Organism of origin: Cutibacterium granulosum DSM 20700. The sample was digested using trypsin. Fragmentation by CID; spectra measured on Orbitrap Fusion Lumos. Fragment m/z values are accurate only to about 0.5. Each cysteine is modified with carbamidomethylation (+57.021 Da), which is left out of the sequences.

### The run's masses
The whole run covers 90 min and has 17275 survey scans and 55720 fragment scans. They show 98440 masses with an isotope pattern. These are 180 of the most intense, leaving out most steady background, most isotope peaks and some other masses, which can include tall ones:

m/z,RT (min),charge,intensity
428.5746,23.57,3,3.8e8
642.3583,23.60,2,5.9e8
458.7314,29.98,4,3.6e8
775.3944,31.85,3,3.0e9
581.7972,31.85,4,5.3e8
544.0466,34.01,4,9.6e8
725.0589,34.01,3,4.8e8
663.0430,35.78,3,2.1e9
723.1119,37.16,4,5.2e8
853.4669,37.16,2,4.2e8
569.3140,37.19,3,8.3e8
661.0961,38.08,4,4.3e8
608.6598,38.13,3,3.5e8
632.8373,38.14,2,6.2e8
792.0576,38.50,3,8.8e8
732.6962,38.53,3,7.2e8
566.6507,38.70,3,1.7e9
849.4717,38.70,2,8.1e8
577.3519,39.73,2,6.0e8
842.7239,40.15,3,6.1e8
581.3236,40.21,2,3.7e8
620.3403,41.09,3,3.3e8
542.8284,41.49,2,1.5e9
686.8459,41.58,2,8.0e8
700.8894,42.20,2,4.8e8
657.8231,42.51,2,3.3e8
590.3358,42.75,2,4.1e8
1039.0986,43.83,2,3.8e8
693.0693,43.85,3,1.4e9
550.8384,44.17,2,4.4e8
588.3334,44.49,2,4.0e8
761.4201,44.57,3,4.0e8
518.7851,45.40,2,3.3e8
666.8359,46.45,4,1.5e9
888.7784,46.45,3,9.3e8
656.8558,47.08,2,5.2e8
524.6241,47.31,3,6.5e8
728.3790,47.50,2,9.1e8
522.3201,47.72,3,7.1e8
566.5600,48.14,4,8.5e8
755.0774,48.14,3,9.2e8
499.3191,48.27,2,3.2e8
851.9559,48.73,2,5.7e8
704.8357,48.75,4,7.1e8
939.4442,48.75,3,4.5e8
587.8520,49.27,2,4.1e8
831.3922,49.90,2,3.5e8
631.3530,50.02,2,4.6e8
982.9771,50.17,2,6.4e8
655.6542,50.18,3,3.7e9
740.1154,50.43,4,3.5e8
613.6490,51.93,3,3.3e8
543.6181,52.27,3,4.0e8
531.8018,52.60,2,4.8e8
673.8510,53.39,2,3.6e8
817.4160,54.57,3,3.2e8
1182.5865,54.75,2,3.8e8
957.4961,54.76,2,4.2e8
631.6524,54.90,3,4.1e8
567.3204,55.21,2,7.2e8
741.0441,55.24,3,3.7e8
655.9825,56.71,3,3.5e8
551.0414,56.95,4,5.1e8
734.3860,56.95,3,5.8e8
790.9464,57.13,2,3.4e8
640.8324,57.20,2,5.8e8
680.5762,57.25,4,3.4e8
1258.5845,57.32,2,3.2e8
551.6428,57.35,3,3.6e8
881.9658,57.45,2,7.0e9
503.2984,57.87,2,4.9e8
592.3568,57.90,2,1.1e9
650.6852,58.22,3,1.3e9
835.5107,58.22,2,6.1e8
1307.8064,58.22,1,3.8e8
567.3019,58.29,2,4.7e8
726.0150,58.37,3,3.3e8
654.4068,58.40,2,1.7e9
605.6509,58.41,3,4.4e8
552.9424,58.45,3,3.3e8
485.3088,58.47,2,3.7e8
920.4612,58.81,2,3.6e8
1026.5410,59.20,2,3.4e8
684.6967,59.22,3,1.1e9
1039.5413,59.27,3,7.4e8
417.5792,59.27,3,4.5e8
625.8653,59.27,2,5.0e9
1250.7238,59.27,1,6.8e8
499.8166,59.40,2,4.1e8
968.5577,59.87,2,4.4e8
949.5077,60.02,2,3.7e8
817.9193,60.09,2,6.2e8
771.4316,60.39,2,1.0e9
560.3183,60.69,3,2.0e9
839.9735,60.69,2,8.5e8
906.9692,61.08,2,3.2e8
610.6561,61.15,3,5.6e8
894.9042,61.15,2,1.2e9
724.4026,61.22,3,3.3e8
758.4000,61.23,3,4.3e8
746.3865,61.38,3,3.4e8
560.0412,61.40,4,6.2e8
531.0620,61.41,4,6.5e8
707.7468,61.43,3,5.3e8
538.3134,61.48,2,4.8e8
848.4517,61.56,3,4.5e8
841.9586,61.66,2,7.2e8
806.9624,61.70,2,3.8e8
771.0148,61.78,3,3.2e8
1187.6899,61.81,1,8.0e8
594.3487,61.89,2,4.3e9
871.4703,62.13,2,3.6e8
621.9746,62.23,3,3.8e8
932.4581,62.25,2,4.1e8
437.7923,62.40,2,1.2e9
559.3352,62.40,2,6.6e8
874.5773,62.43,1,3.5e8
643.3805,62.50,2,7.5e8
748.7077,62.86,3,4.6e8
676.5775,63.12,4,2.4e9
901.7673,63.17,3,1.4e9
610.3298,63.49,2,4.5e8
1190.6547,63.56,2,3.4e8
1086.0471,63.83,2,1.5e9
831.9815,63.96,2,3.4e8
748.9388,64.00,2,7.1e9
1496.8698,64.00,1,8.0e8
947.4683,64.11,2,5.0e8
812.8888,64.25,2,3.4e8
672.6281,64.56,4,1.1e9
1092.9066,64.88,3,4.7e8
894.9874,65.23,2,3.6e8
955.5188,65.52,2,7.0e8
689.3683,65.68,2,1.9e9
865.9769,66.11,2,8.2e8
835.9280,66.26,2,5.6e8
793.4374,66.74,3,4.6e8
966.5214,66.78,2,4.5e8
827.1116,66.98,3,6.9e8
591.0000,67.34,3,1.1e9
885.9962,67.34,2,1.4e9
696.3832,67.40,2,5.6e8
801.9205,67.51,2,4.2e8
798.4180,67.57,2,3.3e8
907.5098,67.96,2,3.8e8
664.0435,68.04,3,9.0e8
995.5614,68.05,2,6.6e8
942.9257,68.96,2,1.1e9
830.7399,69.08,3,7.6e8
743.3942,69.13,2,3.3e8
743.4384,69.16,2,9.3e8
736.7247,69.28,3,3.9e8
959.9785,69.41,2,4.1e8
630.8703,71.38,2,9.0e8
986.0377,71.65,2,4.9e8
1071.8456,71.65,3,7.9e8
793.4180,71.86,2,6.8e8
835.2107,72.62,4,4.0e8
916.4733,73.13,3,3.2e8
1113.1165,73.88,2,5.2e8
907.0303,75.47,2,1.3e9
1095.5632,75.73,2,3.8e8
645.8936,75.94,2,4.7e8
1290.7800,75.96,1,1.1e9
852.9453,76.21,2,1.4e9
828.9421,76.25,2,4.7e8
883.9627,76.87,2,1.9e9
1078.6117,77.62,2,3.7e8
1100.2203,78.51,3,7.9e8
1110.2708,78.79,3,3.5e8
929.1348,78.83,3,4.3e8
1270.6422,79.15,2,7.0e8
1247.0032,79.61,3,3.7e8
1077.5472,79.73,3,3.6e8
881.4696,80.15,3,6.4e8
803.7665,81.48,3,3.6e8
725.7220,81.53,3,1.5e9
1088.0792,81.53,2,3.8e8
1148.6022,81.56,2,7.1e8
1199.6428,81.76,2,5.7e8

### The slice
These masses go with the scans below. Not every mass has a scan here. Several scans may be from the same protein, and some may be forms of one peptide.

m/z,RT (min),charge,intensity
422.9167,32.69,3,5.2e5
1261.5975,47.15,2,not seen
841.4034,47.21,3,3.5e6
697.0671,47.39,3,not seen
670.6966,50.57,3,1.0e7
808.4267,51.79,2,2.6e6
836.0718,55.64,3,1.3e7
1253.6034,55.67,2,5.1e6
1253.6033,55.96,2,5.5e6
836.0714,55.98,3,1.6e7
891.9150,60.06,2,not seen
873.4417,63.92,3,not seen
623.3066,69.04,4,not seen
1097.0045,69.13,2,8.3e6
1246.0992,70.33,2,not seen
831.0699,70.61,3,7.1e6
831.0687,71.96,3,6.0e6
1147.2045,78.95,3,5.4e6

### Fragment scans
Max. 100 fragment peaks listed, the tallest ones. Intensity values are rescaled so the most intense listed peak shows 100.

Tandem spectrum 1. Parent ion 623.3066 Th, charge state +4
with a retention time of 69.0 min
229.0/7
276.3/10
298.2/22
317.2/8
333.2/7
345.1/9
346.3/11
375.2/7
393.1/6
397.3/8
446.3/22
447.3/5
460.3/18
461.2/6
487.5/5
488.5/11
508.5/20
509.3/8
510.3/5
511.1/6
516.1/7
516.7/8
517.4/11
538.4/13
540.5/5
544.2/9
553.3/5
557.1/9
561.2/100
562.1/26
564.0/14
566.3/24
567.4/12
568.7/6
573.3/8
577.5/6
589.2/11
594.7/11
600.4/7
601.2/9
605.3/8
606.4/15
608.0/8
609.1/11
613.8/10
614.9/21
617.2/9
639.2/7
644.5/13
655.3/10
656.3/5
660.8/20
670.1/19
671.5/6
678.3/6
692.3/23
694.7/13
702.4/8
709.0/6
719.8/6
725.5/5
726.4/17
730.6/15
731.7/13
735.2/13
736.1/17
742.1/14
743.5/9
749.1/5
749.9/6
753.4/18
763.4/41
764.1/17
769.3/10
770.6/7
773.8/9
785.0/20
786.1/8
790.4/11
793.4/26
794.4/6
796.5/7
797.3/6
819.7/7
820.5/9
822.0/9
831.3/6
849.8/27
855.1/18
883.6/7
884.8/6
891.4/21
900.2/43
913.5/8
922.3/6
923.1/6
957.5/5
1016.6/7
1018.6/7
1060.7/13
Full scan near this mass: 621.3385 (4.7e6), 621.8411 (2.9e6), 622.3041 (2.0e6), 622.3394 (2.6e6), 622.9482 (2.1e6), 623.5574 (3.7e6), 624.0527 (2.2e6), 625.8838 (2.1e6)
First choice: AILSEYNHPLVTMVETMDEAAR
Estimated confidence: 0.99
Annotated peaks: [(298.2, "b3+"), (317.2, "y3+"), (446.3, "y4+"), (447.3, "y4+ M+1"), (561.2, "y5+"), (562.1, "y5+ M+1"), (670.1, "b12++"), (692.3, "y6+"), (763.4, "a7+ or y20-H2O+++"), (785.0, "b14++"), (793.4, "y7+"), (794.4, "y7+ M+1"), (900.2, "b16++")]

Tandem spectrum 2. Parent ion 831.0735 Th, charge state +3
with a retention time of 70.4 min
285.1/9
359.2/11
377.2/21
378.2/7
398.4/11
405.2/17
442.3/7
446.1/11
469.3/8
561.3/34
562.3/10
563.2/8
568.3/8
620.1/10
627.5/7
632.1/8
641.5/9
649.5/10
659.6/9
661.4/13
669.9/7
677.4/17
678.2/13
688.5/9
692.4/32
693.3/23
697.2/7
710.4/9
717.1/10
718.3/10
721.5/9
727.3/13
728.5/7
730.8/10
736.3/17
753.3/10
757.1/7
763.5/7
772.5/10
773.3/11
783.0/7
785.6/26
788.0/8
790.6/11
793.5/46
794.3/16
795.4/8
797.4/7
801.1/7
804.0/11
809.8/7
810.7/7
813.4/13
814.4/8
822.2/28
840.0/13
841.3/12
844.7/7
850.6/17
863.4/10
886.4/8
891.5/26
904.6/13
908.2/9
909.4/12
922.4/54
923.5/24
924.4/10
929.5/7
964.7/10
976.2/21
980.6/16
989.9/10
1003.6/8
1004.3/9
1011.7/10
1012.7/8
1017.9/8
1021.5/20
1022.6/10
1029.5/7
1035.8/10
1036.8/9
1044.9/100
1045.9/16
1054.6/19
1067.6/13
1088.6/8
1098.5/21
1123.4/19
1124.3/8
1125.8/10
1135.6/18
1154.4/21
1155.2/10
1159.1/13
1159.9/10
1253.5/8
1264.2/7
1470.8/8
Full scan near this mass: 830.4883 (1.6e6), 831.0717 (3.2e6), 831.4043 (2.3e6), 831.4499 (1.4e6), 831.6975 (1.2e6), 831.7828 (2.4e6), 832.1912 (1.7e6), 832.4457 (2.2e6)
Relative to scan 1, this peptide measures about 1.00 Da heavier. Shared peaks include that scan's y4+, y5+, y6+ and y7+.
First choice: AILSEYN[Deamidated]HPLVTMVETMDEAAR
Estimated confidence: 0.80
Annotated peaks: [(446.1, "y4+"), (561.3, "y5+"), (562.3, "y5+ M+1"), (620.1, "b11++"), (627.5, "y11++"), (661.4, "b12-H2O++"), (677.4, "b6+"), (692.4, "y6+"), (785.6, "b14++"), (793.5, "y7+"), (794.3, "y7+ M+1"), (850.6, "y15++"), (891.5, "b16-H2O++"), (908.2, "y16++"), (922.4, "y8+"), (923.5, "y8+ M+1"), (929.5, "b8+"), (1003.6, "y9-H2O+"), (1021.5, "y9+"), (1022.6, "y9+ M+1"), (1154.4, "y20++"), (1159.1, "b21++"), (1253.5, "y11+"), (1470.8, "b13+")]

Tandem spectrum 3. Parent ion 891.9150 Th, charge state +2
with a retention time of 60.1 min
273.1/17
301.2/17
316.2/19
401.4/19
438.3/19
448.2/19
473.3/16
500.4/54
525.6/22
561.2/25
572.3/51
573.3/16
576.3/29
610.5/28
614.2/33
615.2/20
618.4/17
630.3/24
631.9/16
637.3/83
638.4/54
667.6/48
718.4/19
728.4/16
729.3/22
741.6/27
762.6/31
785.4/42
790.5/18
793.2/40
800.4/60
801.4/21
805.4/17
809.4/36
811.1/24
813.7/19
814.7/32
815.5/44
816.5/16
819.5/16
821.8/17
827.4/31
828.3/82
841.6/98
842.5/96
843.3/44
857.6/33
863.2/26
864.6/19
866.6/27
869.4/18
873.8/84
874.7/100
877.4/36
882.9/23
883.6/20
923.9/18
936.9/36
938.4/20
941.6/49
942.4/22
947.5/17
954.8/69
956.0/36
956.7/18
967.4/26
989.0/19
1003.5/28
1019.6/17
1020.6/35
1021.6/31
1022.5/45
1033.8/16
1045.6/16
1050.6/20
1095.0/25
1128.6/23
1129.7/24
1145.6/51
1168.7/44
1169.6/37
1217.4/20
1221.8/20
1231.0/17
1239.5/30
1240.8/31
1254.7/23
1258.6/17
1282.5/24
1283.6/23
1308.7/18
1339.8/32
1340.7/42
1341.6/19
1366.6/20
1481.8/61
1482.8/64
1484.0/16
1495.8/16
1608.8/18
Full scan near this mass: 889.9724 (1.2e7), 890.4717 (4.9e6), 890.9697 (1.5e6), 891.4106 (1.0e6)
First choice: LTTQVADAM[Oxidation]MACLDAR
Estimated confidence: 0.40
Annotated peaks: [(316.2, "b3+"), (614.2, "b6+"), (729.3, "b7+"), (800.4, "b8+"), (801.4, "b8+ M+1"), (882.9, "parent-H2O++"), (947.5, "b9+"), (1240.8, "y11+"), (1339.8, "y12+"), (1608.8, "b15+")]

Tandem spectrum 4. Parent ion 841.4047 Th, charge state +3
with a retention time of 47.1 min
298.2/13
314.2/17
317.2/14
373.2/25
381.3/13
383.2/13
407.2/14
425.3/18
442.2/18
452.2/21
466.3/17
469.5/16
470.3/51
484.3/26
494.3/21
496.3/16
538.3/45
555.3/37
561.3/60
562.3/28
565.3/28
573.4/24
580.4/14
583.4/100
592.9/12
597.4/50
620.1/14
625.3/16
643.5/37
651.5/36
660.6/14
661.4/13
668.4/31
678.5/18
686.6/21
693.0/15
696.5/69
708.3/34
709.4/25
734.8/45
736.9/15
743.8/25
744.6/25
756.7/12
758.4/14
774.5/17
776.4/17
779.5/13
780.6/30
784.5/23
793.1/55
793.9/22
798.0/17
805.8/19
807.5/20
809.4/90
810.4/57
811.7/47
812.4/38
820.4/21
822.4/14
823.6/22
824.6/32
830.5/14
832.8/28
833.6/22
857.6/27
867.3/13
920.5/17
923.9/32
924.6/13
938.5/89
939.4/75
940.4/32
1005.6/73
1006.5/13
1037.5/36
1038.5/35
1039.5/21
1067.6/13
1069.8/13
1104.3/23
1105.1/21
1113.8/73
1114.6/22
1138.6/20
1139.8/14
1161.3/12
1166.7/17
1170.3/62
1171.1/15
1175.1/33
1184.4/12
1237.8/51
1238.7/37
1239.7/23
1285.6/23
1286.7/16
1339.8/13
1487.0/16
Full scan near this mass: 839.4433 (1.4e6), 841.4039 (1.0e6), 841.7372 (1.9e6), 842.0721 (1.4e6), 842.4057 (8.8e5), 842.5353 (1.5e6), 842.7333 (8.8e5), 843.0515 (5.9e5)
Compared with scan 1, the neutral mass is about 31.99 Da heavier. The peaks in common include scan 1's b3+, y3+ and y5+.
First choice: AILSEYNHPLVTM[Oxidation]VETM[Oxidation]DEAAR
Estimated confidence: 0.99
Annotated peaks: [(298.2, "b3+"), (317.2, "y3+"), (496.3, "b5-H2O+"), (561.3, "y5+"), (562.3, "y5+ M+1"), (592.9, "y10++"), (643.5, "y11++"), (693.0, "y12++"), (708.3, "y6+"), (743.8, "b13++"), (793.1, "b14++"), (798.0, "y14++"), (809.4, "y7+"), (810.4, "y7+ M+1"), (857.6, "b15++ or y15-H2O++"), (920.5, "y8-H2O+"), (923.9, "y16++"), (938.5, "y8+"), (1037.5, "y9+"), (1069.8, "y18++"), (1138.6, "b10+"), (1139.8, "b10+ M+1"), (1237.8, "b11+"), (1238.7, "b11+ M+1"), (1285.6, "y11+"), (1286.7, "y11+ M+1")]

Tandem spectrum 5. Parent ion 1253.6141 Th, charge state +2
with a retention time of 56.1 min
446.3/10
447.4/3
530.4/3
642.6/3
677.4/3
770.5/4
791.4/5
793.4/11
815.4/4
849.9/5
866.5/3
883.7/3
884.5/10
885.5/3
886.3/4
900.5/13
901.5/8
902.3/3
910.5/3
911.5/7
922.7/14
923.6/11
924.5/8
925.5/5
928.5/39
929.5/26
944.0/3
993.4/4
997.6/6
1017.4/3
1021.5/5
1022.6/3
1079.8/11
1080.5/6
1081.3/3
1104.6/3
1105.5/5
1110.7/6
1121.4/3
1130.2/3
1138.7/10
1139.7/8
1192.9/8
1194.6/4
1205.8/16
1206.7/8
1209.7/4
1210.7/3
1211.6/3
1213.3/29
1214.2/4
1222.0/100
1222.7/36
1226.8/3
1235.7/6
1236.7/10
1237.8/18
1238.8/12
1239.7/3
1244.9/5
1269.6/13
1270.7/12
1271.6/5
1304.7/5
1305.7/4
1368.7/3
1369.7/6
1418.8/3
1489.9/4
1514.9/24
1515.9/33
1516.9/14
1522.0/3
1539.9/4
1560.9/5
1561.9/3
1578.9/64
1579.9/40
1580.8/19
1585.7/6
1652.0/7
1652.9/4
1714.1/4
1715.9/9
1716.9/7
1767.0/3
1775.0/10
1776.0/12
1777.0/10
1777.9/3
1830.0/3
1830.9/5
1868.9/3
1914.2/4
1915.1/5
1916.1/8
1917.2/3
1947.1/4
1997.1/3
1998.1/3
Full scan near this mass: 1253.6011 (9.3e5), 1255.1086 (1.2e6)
Compared with scan 4, the neutral mass is about 15.98 Da lighter. Recurring here: that scan's b10+ and b11+. Moved by the same mass: that scan's y7+ to 793.4, y9+ to 1021.5, y11+ to 1269.6.
First choice: AILSEYNHPLVTM[Oxidation]VETMDEAAR
Estimated confidence: 0.90
Annotated peaks: [(446.3, "y4+"), (447.4, "y4+ M+1"), (677.4, "b6+"), (791.4, "b7+"), (793.4, "y7+"), (900.5, "a8+"), (910.5, "b8-H2O+"), (911.5, "b8-NH3+"), (928.5, "b8+"), (929.5, "b8+ M+1"), (997.6, "a9+"), (1021.5, "y9+"), (1022.6, "y9+ M+1"), (1110.7, "a10+"), (1138.7, "b10+"), (1139.7, "b10+ M+1"), (1237.8, "b11+"), (1238.8, "b11+ M+1"), (1269.6, "y11+"), (1270.7, "y11+ M+1"), (1368.7, "y12+"), (1578.9, "y14+"), (1579.9, "y14+ M+1"), (1715.9, "y15+"), (1716.9, "y15+ M+1"), (1830.0, "y16+")]

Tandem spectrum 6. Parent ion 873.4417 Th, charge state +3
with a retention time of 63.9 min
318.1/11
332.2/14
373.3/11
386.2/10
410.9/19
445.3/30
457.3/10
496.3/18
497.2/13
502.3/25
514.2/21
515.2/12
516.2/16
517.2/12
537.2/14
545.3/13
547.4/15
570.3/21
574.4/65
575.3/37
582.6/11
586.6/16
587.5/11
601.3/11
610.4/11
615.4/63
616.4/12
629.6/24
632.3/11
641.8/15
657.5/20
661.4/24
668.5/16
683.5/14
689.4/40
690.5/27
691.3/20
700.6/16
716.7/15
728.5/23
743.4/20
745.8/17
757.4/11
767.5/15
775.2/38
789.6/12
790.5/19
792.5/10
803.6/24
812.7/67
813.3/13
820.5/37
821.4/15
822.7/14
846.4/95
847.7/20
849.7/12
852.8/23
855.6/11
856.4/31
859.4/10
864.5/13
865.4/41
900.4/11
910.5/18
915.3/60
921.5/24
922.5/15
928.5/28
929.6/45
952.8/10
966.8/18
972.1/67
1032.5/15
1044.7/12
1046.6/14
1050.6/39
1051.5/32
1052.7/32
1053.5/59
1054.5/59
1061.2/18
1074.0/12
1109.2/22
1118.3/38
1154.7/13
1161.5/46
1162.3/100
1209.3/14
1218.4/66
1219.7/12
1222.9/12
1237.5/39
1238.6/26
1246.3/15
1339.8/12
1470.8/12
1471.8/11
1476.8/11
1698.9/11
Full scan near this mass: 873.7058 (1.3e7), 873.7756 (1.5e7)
Relative to scan 1, this peptide measures about 128.11 Da heavier. Shifted by that mass: that scan's y3+ to 445.3 (y4+ here), y4+ to 574.4 (y5+ here), y5+ to 689.4 (y6+ here), y6+ to 820.5 (y7+ here), y7+ to 921.5 (y8+ here).
First choice: AILSEYNHPLVTMVETMDEAARK
Estimated confidence: 0.99
Annotated peaks: [(410.9, "y7++"), (445.3, "y4+"), (496.3, "b5-H2O+"), (514.2, "b5+"), (574.4, "y5+"), (610.4, "b11-H2O++ or y16+++"), (689.4, "y6+"), (820.5, "y7+"), (821.4, "y7+ M+1"), (846.4, "y15++"), (910.5, "b8-H2O+"), (921.5, "y8+"), (922.5, "y8+ M+1"), (928.5, "b8+"), (1032.5, "y9-H2O+"), (1050.6, "y9+"), (1051.5, "y9+ M+1"), (1161.5, "y20++"), (1219.7, "b11-H2O+")]

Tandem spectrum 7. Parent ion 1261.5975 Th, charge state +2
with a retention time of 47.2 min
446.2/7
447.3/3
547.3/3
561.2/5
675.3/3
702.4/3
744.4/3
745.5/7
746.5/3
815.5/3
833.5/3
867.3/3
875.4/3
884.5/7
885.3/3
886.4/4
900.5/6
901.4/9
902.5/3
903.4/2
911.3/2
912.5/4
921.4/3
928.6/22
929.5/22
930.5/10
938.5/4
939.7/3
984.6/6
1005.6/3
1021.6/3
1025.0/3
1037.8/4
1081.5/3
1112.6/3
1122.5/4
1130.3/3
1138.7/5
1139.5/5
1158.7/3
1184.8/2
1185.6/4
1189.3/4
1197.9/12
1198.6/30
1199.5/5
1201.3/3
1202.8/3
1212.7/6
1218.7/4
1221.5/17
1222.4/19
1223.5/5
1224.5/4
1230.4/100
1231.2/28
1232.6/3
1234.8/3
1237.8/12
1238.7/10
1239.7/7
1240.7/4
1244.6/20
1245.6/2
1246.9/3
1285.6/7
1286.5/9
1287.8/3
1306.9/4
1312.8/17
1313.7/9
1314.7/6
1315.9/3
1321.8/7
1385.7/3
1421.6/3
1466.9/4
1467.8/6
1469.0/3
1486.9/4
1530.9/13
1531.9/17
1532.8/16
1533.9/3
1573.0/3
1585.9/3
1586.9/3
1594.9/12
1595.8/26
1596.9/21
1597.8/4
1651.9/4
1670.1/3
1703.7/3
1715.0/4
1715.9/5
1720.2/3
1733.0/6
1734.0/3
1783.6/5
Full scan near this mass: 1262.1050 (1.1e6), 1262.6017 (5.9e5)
The same neutral mass as scan 4, in a different charge state and at about the same time. The peaks in common include that scan's b10+, b11+, y5+, y8+ and y11+.
First choice: AILSEYNHPLVTM[Oxidation]VETM[Oxidation]DEAAR
Estimated confidence: 0.90
Annotated peaks: [(561.2, "y5+"), (900.5, "a8+"), (921.4, "y8-NH3+"), (928.6, "b8+"), (938.5, "y8+"), (939.7, "y8+ M+1"), (1138.7, "b10+"), (1237.8, "b11+"), (1238.7, "b11+ M+1"), (1285.6, "y11+"), (1321.8, "b12-NH3+"), (1467.8, "b13-H2O+"), (1594.9, "y14+"), (1715.0, "y15-NH3+")]

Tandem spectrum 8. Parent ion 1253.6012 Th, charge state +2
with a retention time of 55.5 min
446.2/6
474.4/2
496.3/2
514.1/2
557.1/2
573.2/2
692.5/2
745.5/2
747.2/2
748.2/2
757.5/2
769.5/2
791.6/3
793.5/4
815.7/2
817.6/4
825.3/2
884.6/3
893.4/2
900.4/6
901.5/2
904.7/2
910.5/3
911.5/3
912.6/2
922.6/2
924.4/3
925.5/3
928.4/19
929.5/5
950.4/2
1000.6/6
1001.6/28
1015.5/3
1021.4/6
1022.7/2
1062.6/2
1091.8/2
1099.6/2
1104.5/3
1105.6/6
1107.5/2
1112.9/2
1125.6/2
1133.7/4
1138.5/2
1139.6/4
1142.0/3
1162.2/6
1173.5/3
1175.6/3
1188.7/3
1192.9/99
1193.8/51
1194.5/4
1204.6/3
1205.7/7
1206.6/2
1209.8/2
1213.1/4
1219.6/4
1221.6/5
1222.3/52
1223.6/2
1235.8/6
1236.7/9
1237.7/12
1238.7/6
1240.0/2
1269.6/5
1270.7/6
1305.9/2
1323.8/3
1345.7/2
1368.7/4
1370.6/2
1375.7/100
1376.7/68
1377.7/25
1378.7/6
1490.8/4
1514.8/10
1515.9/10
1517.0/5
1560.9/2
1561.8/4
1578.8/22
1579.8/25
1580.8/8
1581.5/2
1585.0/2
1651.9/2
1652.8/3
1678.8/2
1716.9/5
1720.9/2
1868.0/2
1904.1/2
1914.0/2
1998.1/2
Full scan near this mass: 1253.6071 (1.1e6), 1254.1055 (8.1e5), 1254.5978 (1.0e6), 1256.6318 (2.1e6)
Same precursor as scan 5. The peaks in common include that scan's b10+, b11+, y4+, y7+, y9+, y11+, y12+ and y14+.
First choice: AILSEYNHPLVTM[Oxidation]VETMDEAAR
Estimated confidence: 0.90
Annotated peaks: [(446.2, "y4+"), (496.3, "b5-H2O+"), (793.5, "y7+"), (900.4, "a8+"), (910.5, "b8-H2O+"), (928.4, "b8+"), (929.5, "b8+ M+1"), (1021.4, "y9+"), (1138.5, "b10+"), (1219.6, "b11-H2O+"), (1237.7, "b11+"), (1238.7, "b11+ M+1"), (1269.6, "y11+"), (1368.7, "y12+"), (1578.8, "y14+"), (1579.8, "y14+ M+1")]

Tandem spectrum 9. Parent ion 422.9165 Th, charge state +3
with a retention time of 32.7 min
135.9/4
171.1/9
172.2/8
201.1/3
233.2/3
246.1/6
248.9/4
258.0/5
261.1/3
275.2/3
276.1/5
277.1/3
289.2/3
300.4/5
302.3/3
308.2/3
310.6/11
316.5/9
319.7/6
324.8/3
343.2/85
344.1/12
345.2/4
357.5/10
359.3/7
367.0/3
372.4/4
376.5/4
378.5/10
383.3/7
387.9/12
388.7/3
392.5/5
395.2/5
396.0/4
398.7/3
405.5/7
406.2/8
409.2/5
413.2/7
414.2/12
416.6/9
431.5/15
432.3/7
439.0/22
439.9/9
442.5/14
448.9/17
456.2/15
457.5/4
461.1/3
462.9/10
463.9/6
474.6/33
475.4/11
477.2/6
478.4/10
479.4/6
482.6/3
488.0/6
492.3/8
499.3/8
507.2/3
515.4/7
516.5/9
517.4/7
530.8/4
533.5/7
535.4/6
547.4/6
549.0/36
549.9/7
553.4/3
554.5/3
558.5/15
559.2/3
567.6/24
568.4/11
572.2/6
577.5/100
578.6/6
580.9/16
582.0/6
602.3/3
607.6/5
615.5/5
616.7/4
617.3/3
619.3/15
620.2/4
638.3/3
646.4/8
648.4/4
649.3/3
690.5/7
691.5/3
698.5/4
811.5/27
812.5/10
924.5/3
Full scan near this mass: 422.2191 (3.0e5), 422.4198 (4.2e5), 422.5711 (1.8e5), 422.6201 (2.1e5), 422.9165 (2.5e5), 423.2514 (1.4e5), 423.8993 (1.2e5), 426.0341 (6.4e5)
First choice: IGVAHVAYIPAR
Estimated confidence: 0.99
Annotated peaks: [(171.1, "b2+"), (246.1, "y2+"), (343.2, "y3+"), (456.2, "y4+"), (462.9, "b9++"), (478.4, "b5+"), (549.0, "y10++"), (577.5, "y11++ or b6+"), (619.3, "y5+"), (620.2, "y5+ M+1"), (648.4, "b7+"), (690.5, "y6+"), (691.5, "y6+ M+1"), (811.5, "b8+"), (812.5, "b8+ M+1"), (924.5, "b9+")]

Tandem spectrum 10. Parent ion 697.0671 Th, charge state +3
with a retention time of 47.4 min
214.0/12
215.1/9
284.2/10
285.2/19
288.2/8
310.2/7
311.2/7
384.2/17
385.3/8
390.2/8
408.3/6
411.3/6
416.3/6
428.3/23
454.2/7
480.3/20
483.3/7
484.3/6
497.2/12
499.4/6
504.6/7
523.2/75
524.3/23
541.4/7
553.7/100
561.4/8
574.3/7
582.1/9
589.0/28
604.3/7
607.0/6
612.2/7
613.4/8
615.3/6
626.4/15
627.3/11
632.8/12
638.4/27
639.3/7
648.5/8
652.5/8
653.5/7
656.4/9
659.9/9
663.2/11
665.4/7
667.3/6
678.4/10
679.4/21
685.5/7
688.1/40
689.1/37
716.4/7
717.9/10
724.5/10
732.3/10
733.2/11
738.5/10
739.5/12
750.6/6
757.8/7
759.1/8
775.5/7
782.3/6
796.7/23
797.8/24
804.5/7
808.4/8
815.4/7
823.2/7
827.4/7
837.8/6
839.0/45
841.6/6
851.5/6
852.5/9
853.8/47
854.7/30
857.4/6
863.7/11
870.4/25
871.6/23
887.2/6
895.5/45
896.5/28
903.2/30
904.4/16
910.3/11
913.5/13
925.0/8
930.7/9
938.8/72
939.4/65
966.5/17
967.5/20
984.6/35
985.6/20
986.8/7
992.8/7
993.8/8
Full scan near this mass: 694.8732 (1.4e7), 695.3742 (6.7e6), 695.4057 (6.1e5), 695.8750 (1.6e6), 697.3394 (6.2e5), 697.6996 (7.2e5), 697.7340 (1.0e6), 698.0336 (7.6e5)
First choice: NVAVLESTVAPGRPVPEVVR
Estimated confidence: 0.99
Annotated peaks: [(214.0, "b2+"), (285.2, "b3+"), (384.2, "b4+"), (480.3, "b5-NH3+"), (497.2, "b5+"), (541.4, "b11++"), (553.7, "y10++"), (589.0, "y11++"), (626.4, "b6+"), (638.4, "y12++"), (732.3, "y14++"), (853.8, "y16++"), (895.5, "b9-H2O+"), (896.5, "b9-H2O+ M+1"), (903.2, "y17++"), (913.5, "b9+"), (938.8, "y18++"), (984.6, "b10+"), (985.6, "b10+ M+1")]

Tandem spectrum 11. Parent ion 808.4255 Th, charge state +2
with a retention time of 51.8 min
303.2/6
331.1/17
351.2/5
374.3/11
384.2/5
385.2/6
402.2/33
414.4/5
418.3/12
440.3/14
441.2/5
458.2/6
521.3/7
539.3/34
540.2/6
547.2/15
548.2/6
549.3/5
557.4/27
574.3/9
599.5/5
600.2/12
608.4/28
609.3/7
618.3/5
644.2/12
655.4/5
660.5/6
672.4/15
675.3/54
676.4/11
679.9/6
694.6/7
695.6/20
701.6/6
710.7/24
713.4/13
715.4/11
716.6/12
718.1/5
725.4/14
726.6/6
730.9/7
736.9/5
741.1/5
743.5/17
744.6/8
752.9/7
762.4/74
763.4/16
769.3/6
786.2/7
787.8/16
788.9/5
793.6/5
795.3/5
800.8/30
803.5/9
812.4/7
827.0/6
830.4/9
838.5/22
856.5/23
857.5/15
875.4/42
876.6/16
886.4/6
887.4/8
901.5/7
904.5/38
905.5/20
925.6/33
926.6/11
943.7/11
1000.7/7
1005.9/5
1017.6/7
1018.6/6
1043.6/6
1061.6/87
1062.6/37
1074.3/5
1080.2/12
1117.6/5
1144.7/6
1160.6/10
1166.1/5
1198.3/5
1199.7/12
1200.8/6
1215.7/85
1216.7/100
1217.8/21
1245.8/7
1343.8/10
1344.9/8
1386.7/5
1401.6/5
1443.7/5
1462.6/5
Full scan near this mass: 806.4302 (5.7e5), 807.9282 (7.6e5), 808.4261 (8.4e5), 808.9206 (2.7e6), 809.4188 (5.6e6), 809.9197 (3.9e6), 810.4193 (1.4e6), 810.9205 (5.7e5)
First choice: no peptide assigned

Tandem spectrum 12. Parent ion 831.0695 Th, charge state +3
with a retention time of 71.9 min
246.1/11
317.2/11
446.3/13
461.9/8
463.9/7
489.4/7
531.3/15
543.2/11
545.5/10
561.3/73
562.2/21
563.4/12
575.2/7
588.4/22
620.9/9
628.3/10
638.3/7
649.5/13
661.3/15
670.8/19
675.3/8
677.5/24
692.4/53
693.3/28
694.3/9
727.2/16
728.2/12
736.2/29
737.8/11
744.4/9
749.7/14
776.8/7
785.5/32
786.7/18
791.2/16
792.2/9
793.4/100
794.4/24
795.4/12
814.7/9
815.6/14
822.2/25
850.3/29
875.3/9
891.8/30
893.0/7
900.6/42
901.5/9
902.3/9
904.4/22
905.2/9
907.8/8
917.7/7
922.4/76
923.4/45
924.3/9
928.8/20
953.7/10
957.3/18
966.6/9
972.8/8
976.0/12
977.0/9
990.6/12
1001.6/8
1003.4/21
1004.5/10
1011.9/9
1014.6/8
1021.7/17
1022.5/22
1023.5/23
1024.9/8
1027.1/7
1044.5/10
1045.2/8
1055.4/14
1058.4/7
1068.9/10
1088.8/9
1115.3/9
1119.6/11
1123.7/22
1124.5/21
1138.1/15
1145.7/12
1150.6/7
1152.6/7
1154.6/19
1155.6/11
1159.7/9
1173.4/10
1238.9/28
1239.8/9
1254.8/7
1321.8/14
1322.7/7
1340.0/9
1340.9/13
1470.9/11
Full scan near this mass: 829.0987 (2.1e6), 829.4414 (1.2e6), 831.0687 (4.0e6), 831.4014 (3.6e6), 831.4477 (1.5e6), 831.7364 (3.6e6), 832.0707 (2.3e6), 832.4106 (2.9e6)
Compared with scan 1, the neutral mass is about 0.99 Da heavier. The peaks in common include scan 1's b14++, b16++, y3+, y4+, y5+, y6+ and y7+.
First choice: AILSEYN[Deamidated]HPLVTMVETMDEAAR
Estimated confidence: 0.80
Annotated peaks: [(246.1, "y2+"), (317.2, "y3+"), (446.3, "y4+"), (461.9, "y8++"), (561.3, "y5+"), (562.2, "y5+ M+1"), (661.3, "b12-H2O++"), (675.3, "y6-NH3+"), (692.4, "y6+"), (693.3, "y6+ M+1"), (736.2, "b13++"), (785.5, "b14++"), (793.4, "y7+"), (794.4, "y7+ M+1"), (850.3, "b15++ or y15++"), (891.8, "b16-H2O++"), (900.6, "b16++"), (907.8, "y16++"), (922.4, "y8+"), (923.4, "y8+ M+1"), (1014.6, "b18-H2O++"), (1023.5, "b18++"), (1123.7, "b20++"), (1152.6, "y10+")]

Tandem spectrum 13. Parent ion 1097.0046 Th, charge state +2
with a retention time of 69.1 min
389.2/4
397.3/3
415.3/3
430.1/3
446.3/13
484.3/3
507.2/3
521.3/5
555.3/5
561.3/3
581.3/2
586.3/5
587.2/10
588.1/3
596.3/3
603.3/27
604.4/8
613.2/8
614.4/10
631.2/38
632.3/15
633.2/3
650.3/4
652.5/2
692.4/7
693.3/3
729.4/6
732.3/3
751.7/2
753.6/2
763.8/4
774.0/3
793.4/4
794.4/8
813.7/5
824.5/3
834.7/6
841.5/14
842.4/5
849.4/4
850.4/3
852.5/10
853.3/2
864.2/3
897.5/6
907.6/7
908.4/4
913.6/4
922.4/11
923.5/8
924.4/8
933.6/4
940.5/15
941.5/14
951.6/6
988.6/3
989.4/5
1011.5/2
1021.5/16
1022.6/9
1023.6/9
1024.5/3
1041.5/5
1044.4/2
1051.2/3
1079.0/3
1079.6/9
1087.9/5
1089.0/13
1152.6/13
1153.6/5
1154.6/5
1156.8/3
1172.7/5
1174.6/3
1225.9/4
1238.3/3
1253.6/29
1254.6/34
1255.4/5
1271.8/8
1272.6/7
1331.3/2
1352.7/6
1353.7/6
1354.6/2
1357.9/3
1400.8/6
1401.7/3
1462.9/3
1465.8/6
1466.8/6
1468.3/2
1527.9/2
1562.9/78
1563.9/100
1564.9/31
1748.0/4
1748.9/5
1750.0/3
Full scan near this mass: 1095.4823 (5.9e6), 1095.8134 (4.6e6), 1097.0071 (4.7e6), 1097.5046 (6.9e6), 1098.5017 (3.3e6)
Against scan 1, the neutral mass is about 297.20 Da lighter. The peaks in common include scan 1's y4+, y5+, y6+ and y7+.
First choice: SEYNHPLVTMVETMDEAAR
Estimated confidence: 0.99
Annotated peaks: [(446.3, "y4+"), (561.3, "y5+"), (587.2, "b10++"), (603.3, "a5+"), (613.2, "b5-H2O+"), (614.4, "b5-NH3+"), (631.2, "b5+"), (632.3, "b5+ M+1"), (692.4, "y6+"), (693.3, "y6+ M+1"), (793.4, "y7+"), (824.5, "b7-NH3+"), (841.5, "b7+"), (842.4, "b7+ M+1"), (922.4, "y8+"), (940.5, "b8+"), (1021.5, "y9+"), (1022.6, "y9+ M+1"), (1023.6, "b9-H2O+"), (1041.5, "b9+"), (1089.0, "parent-NH3++"), (1152.6, "y10+"), (1153.6, "y10+ M+1"), (1154.6, "b10-H2O+"), (1172.7, "b10+"), (1253.6, "y11+"), (1254.6, "b11-NH3+"), (1255.4, "b11-NH3+ M+1"), (1271.8, "b11+"), (1272.6, "b11+ M+1"), (1352.7, "y12+"), (1353.7, "y12+ M+1"), (1400.8, "b12+"), (1401.7, "b12+ M+1"), (1465.8, "y13+"), (1466.8, "y13+ M+1"), (1562.9, "y14+"), (1748.0, "b15+")]

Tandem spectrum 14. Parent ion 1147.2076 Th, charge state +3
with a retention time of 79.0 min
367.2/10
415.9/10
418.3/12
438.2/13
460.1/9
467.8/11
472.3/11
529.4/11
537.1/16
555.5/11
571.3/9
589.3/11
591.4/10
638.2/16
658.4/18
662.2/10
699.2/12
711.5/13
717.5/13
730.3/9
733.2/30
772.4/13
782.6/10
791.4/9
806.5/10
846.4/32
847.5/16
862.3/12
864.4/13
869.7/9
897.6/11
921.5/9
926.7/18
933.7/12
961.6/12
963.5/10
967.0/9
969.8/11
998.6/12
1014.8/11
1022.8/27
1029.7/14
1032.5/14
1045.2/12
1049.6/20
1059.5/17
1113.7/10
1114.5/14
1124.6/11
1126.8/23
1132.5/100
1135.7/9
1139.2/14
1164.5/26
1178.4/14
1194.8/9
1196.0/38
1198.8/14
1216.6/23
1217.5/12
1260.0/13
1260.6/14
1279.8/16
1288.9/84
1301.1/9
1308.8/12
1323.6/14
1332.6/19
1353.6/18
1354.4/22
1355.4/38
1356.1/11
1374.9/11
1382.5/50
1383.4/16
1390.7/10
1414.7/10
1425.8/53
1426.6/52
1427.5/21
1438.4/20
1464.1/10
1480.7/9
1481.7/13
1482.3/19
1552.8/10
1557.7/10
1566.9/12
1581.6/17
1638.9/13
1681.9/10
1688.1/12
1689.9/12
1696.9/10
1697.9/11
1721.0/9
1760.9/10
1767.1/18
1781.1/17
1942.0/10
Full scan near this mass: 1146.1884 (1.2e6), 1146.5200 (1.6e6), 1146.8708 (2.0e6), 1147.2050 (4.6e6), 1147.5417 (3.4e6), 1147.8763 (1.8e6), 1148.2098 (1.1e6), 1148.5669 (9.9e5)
First choice: AAGELFSGMGQDPAEILATTFDMSHDEMVLVR with an M+1 precursor
Estimated confidence: 0.90
Annotated peaks: [(571.3, "b6-H2O+"), (589.3, "b6+"), (658.4, "b7-H2O+"), (846.4, "b9-H2O+"), (847.5, "b9-H2O+ M+1"), (864.4, "b9+"), (921.5, "b10+ or b19-H2O++"), (998.6, "y8+"), (1032.5, "b11-NH3+"), (1049.6, "b11+"), (1164.5, "b12+"), (1196.0, "y21++"), (1216.6, "y10+"), (1217.5, "y10+ M+1"), (1332.6, "b14+"), (1353.6, "y24++"), (1382.5, "y25++"), (1425.8, "y26++")]

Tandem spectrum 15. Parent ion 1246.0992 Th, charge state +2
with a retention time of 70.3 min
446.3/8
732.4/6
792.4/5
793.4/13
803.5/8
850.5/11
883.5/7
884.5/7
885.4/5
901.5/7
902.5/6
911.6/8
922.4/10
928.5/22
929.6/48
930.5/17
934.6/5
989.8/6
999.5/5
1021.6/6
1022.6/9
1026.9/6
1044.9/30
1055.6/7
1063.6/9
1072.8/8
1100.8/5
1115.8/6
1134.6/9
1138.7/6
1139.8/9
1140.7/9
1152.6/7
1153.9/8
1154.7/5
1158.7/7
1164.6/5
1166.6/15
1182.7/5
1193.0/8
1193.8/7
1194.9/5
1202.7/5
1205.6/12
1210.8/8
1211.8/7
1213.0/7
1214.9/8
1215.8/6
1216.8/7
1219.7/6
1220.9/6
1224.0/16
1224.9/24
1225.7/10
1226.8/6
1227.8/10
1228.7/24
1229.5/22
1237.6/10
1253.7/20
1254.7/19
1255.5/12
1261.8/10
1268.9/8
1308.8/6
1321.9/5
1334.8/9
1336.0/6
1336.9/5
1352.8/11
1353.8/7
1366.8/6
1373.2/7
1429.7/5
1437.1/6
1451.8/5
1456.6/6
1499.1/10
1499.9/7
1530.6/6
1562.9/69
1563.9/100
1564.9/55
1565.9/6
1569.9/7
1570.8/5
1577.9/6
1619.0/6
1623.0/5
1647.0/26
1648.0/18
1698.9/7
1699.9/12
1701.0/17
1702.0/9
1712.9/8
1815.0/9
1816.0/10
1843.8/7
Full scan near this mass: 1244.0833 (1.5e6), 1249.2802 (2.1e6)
Against scan 8, this peptide measures about 15.00 Da lighter. Shared peaks include scan 8's y4+, y7+ and y9+.
First choice: AILSEYN[Deamidated]HPLVTMVETMDEAAR
Estimated confidence: 0.80
Annotated peaks: [(446.3, "y4+"), (792.4, "b7+"), (793.4, "y7+"), (901.5, "a8+"), (911.6, "b8-H2O+"), (922.4, "y8+"), (929.6, "b8+"), (930.5, "b8+ M+1"), (1021.6, "y9+"), (1134.6, "y10-H2O+"), (1139.8, "b10+"), (1152.6, "y10+"), (1220.9, "b11-H2O+"), (1253.7, "y11+"), (1254.7, "y11+ M+1"), (1321.9, "b12-H2O+"), (1334.8, "y12-H2O+"), (1336.0, "y12-H2O+ M+1"), (1352.8, "y12+"), (1353.8, "y12+ M+1"), (1562.9, "y14+"), (1569.9, "b14+"), (1570.8, "b14+ M+1"), (1698.9, "b15+"), (1699.9, "y15+"), (1815.0, "y16+"), (1816.0, "y16+ M+1")]

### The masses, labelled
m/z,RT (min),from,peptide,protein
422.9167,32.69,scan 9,IGVAHVAYIPAR,folE
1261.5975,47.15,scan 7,AILSEYNHPLVTM[Oxidation]VETM[Oxidation]DEAAR,sucC
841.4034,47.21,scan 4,AILSEYNHPLVTM[Oxidation]VETM[Oxidation]DEAAR,sucC
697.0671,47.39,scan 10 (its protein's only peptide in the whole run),NVAVLESTVAPGRPVPEVVR,ABC3 transporter permease C-terminal domain-containing protein (A0A9X5LTE0) (rests on one peptide)
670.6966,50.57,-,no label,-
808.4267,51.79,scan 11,no label,-
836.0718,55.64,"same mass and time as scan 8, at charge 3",AILSEYNHPLVTM[Oxidation]VETMDEAAR,sucC
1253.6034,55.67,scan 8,AILSEYNHPLVTM[Oxidation]VETMDEAAR,sucC
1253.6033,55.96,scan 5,AILSEYNHPLVTM[Oxidation]VETMDEAAR,sucC
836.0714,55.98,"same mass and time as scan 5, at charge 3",AILSEYNHPLVTM[Oxidation]VETMDEAAR,sucC
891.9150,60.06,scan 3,LTTQVADAM[Oxidation]MACLDAR (only a guess),"folE, if the peptide is right"
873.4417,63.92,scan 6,AILSEYNHPLVTMVETMDEAARK,sucC
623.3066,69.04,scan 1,AILSEYNHPLVTMVETMDEAAR,sucC
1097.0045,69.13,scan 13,SEYNHPLVTMVETMDEAAR,sucC
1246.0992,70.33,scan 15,AILSEYN[Deamidated]HPLVTMVETMDEAAR (uncertain),"sucC, if the peptide is right"
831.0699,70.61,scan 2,AILSEYN[Deamidated]HPLVTMVETMDEAAR (uncertain),"sucC, if the peptide is right"
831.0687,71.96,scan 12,AILSEYN[Deamidated]HPLVTMVETMDEAAR (uncertain),"sucC, if the peptide is right"
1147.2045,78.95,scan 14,AAGELFSGMGQDPAEILATTFDMSHDEMVLVR with an M+1 precursor,folE

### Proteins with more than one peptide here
- Scans 1, 4, 5, 6, 7, 8 and 13: 3 peptides of Succinate--CoA ligase [ADP-forming] subunit beta (sucC, U1FB21). These scans cover residues 360-382 of its 391 residues. Scans 2, 12 and 15 may belong here too.
- Scans 9 and 14: 2 peptides of GTP cyclohydrolase 1 (folE, U1EYR2). These scans cover residues 45-76 and 92-103 of its 196 residues. Scan 3 may belong here too.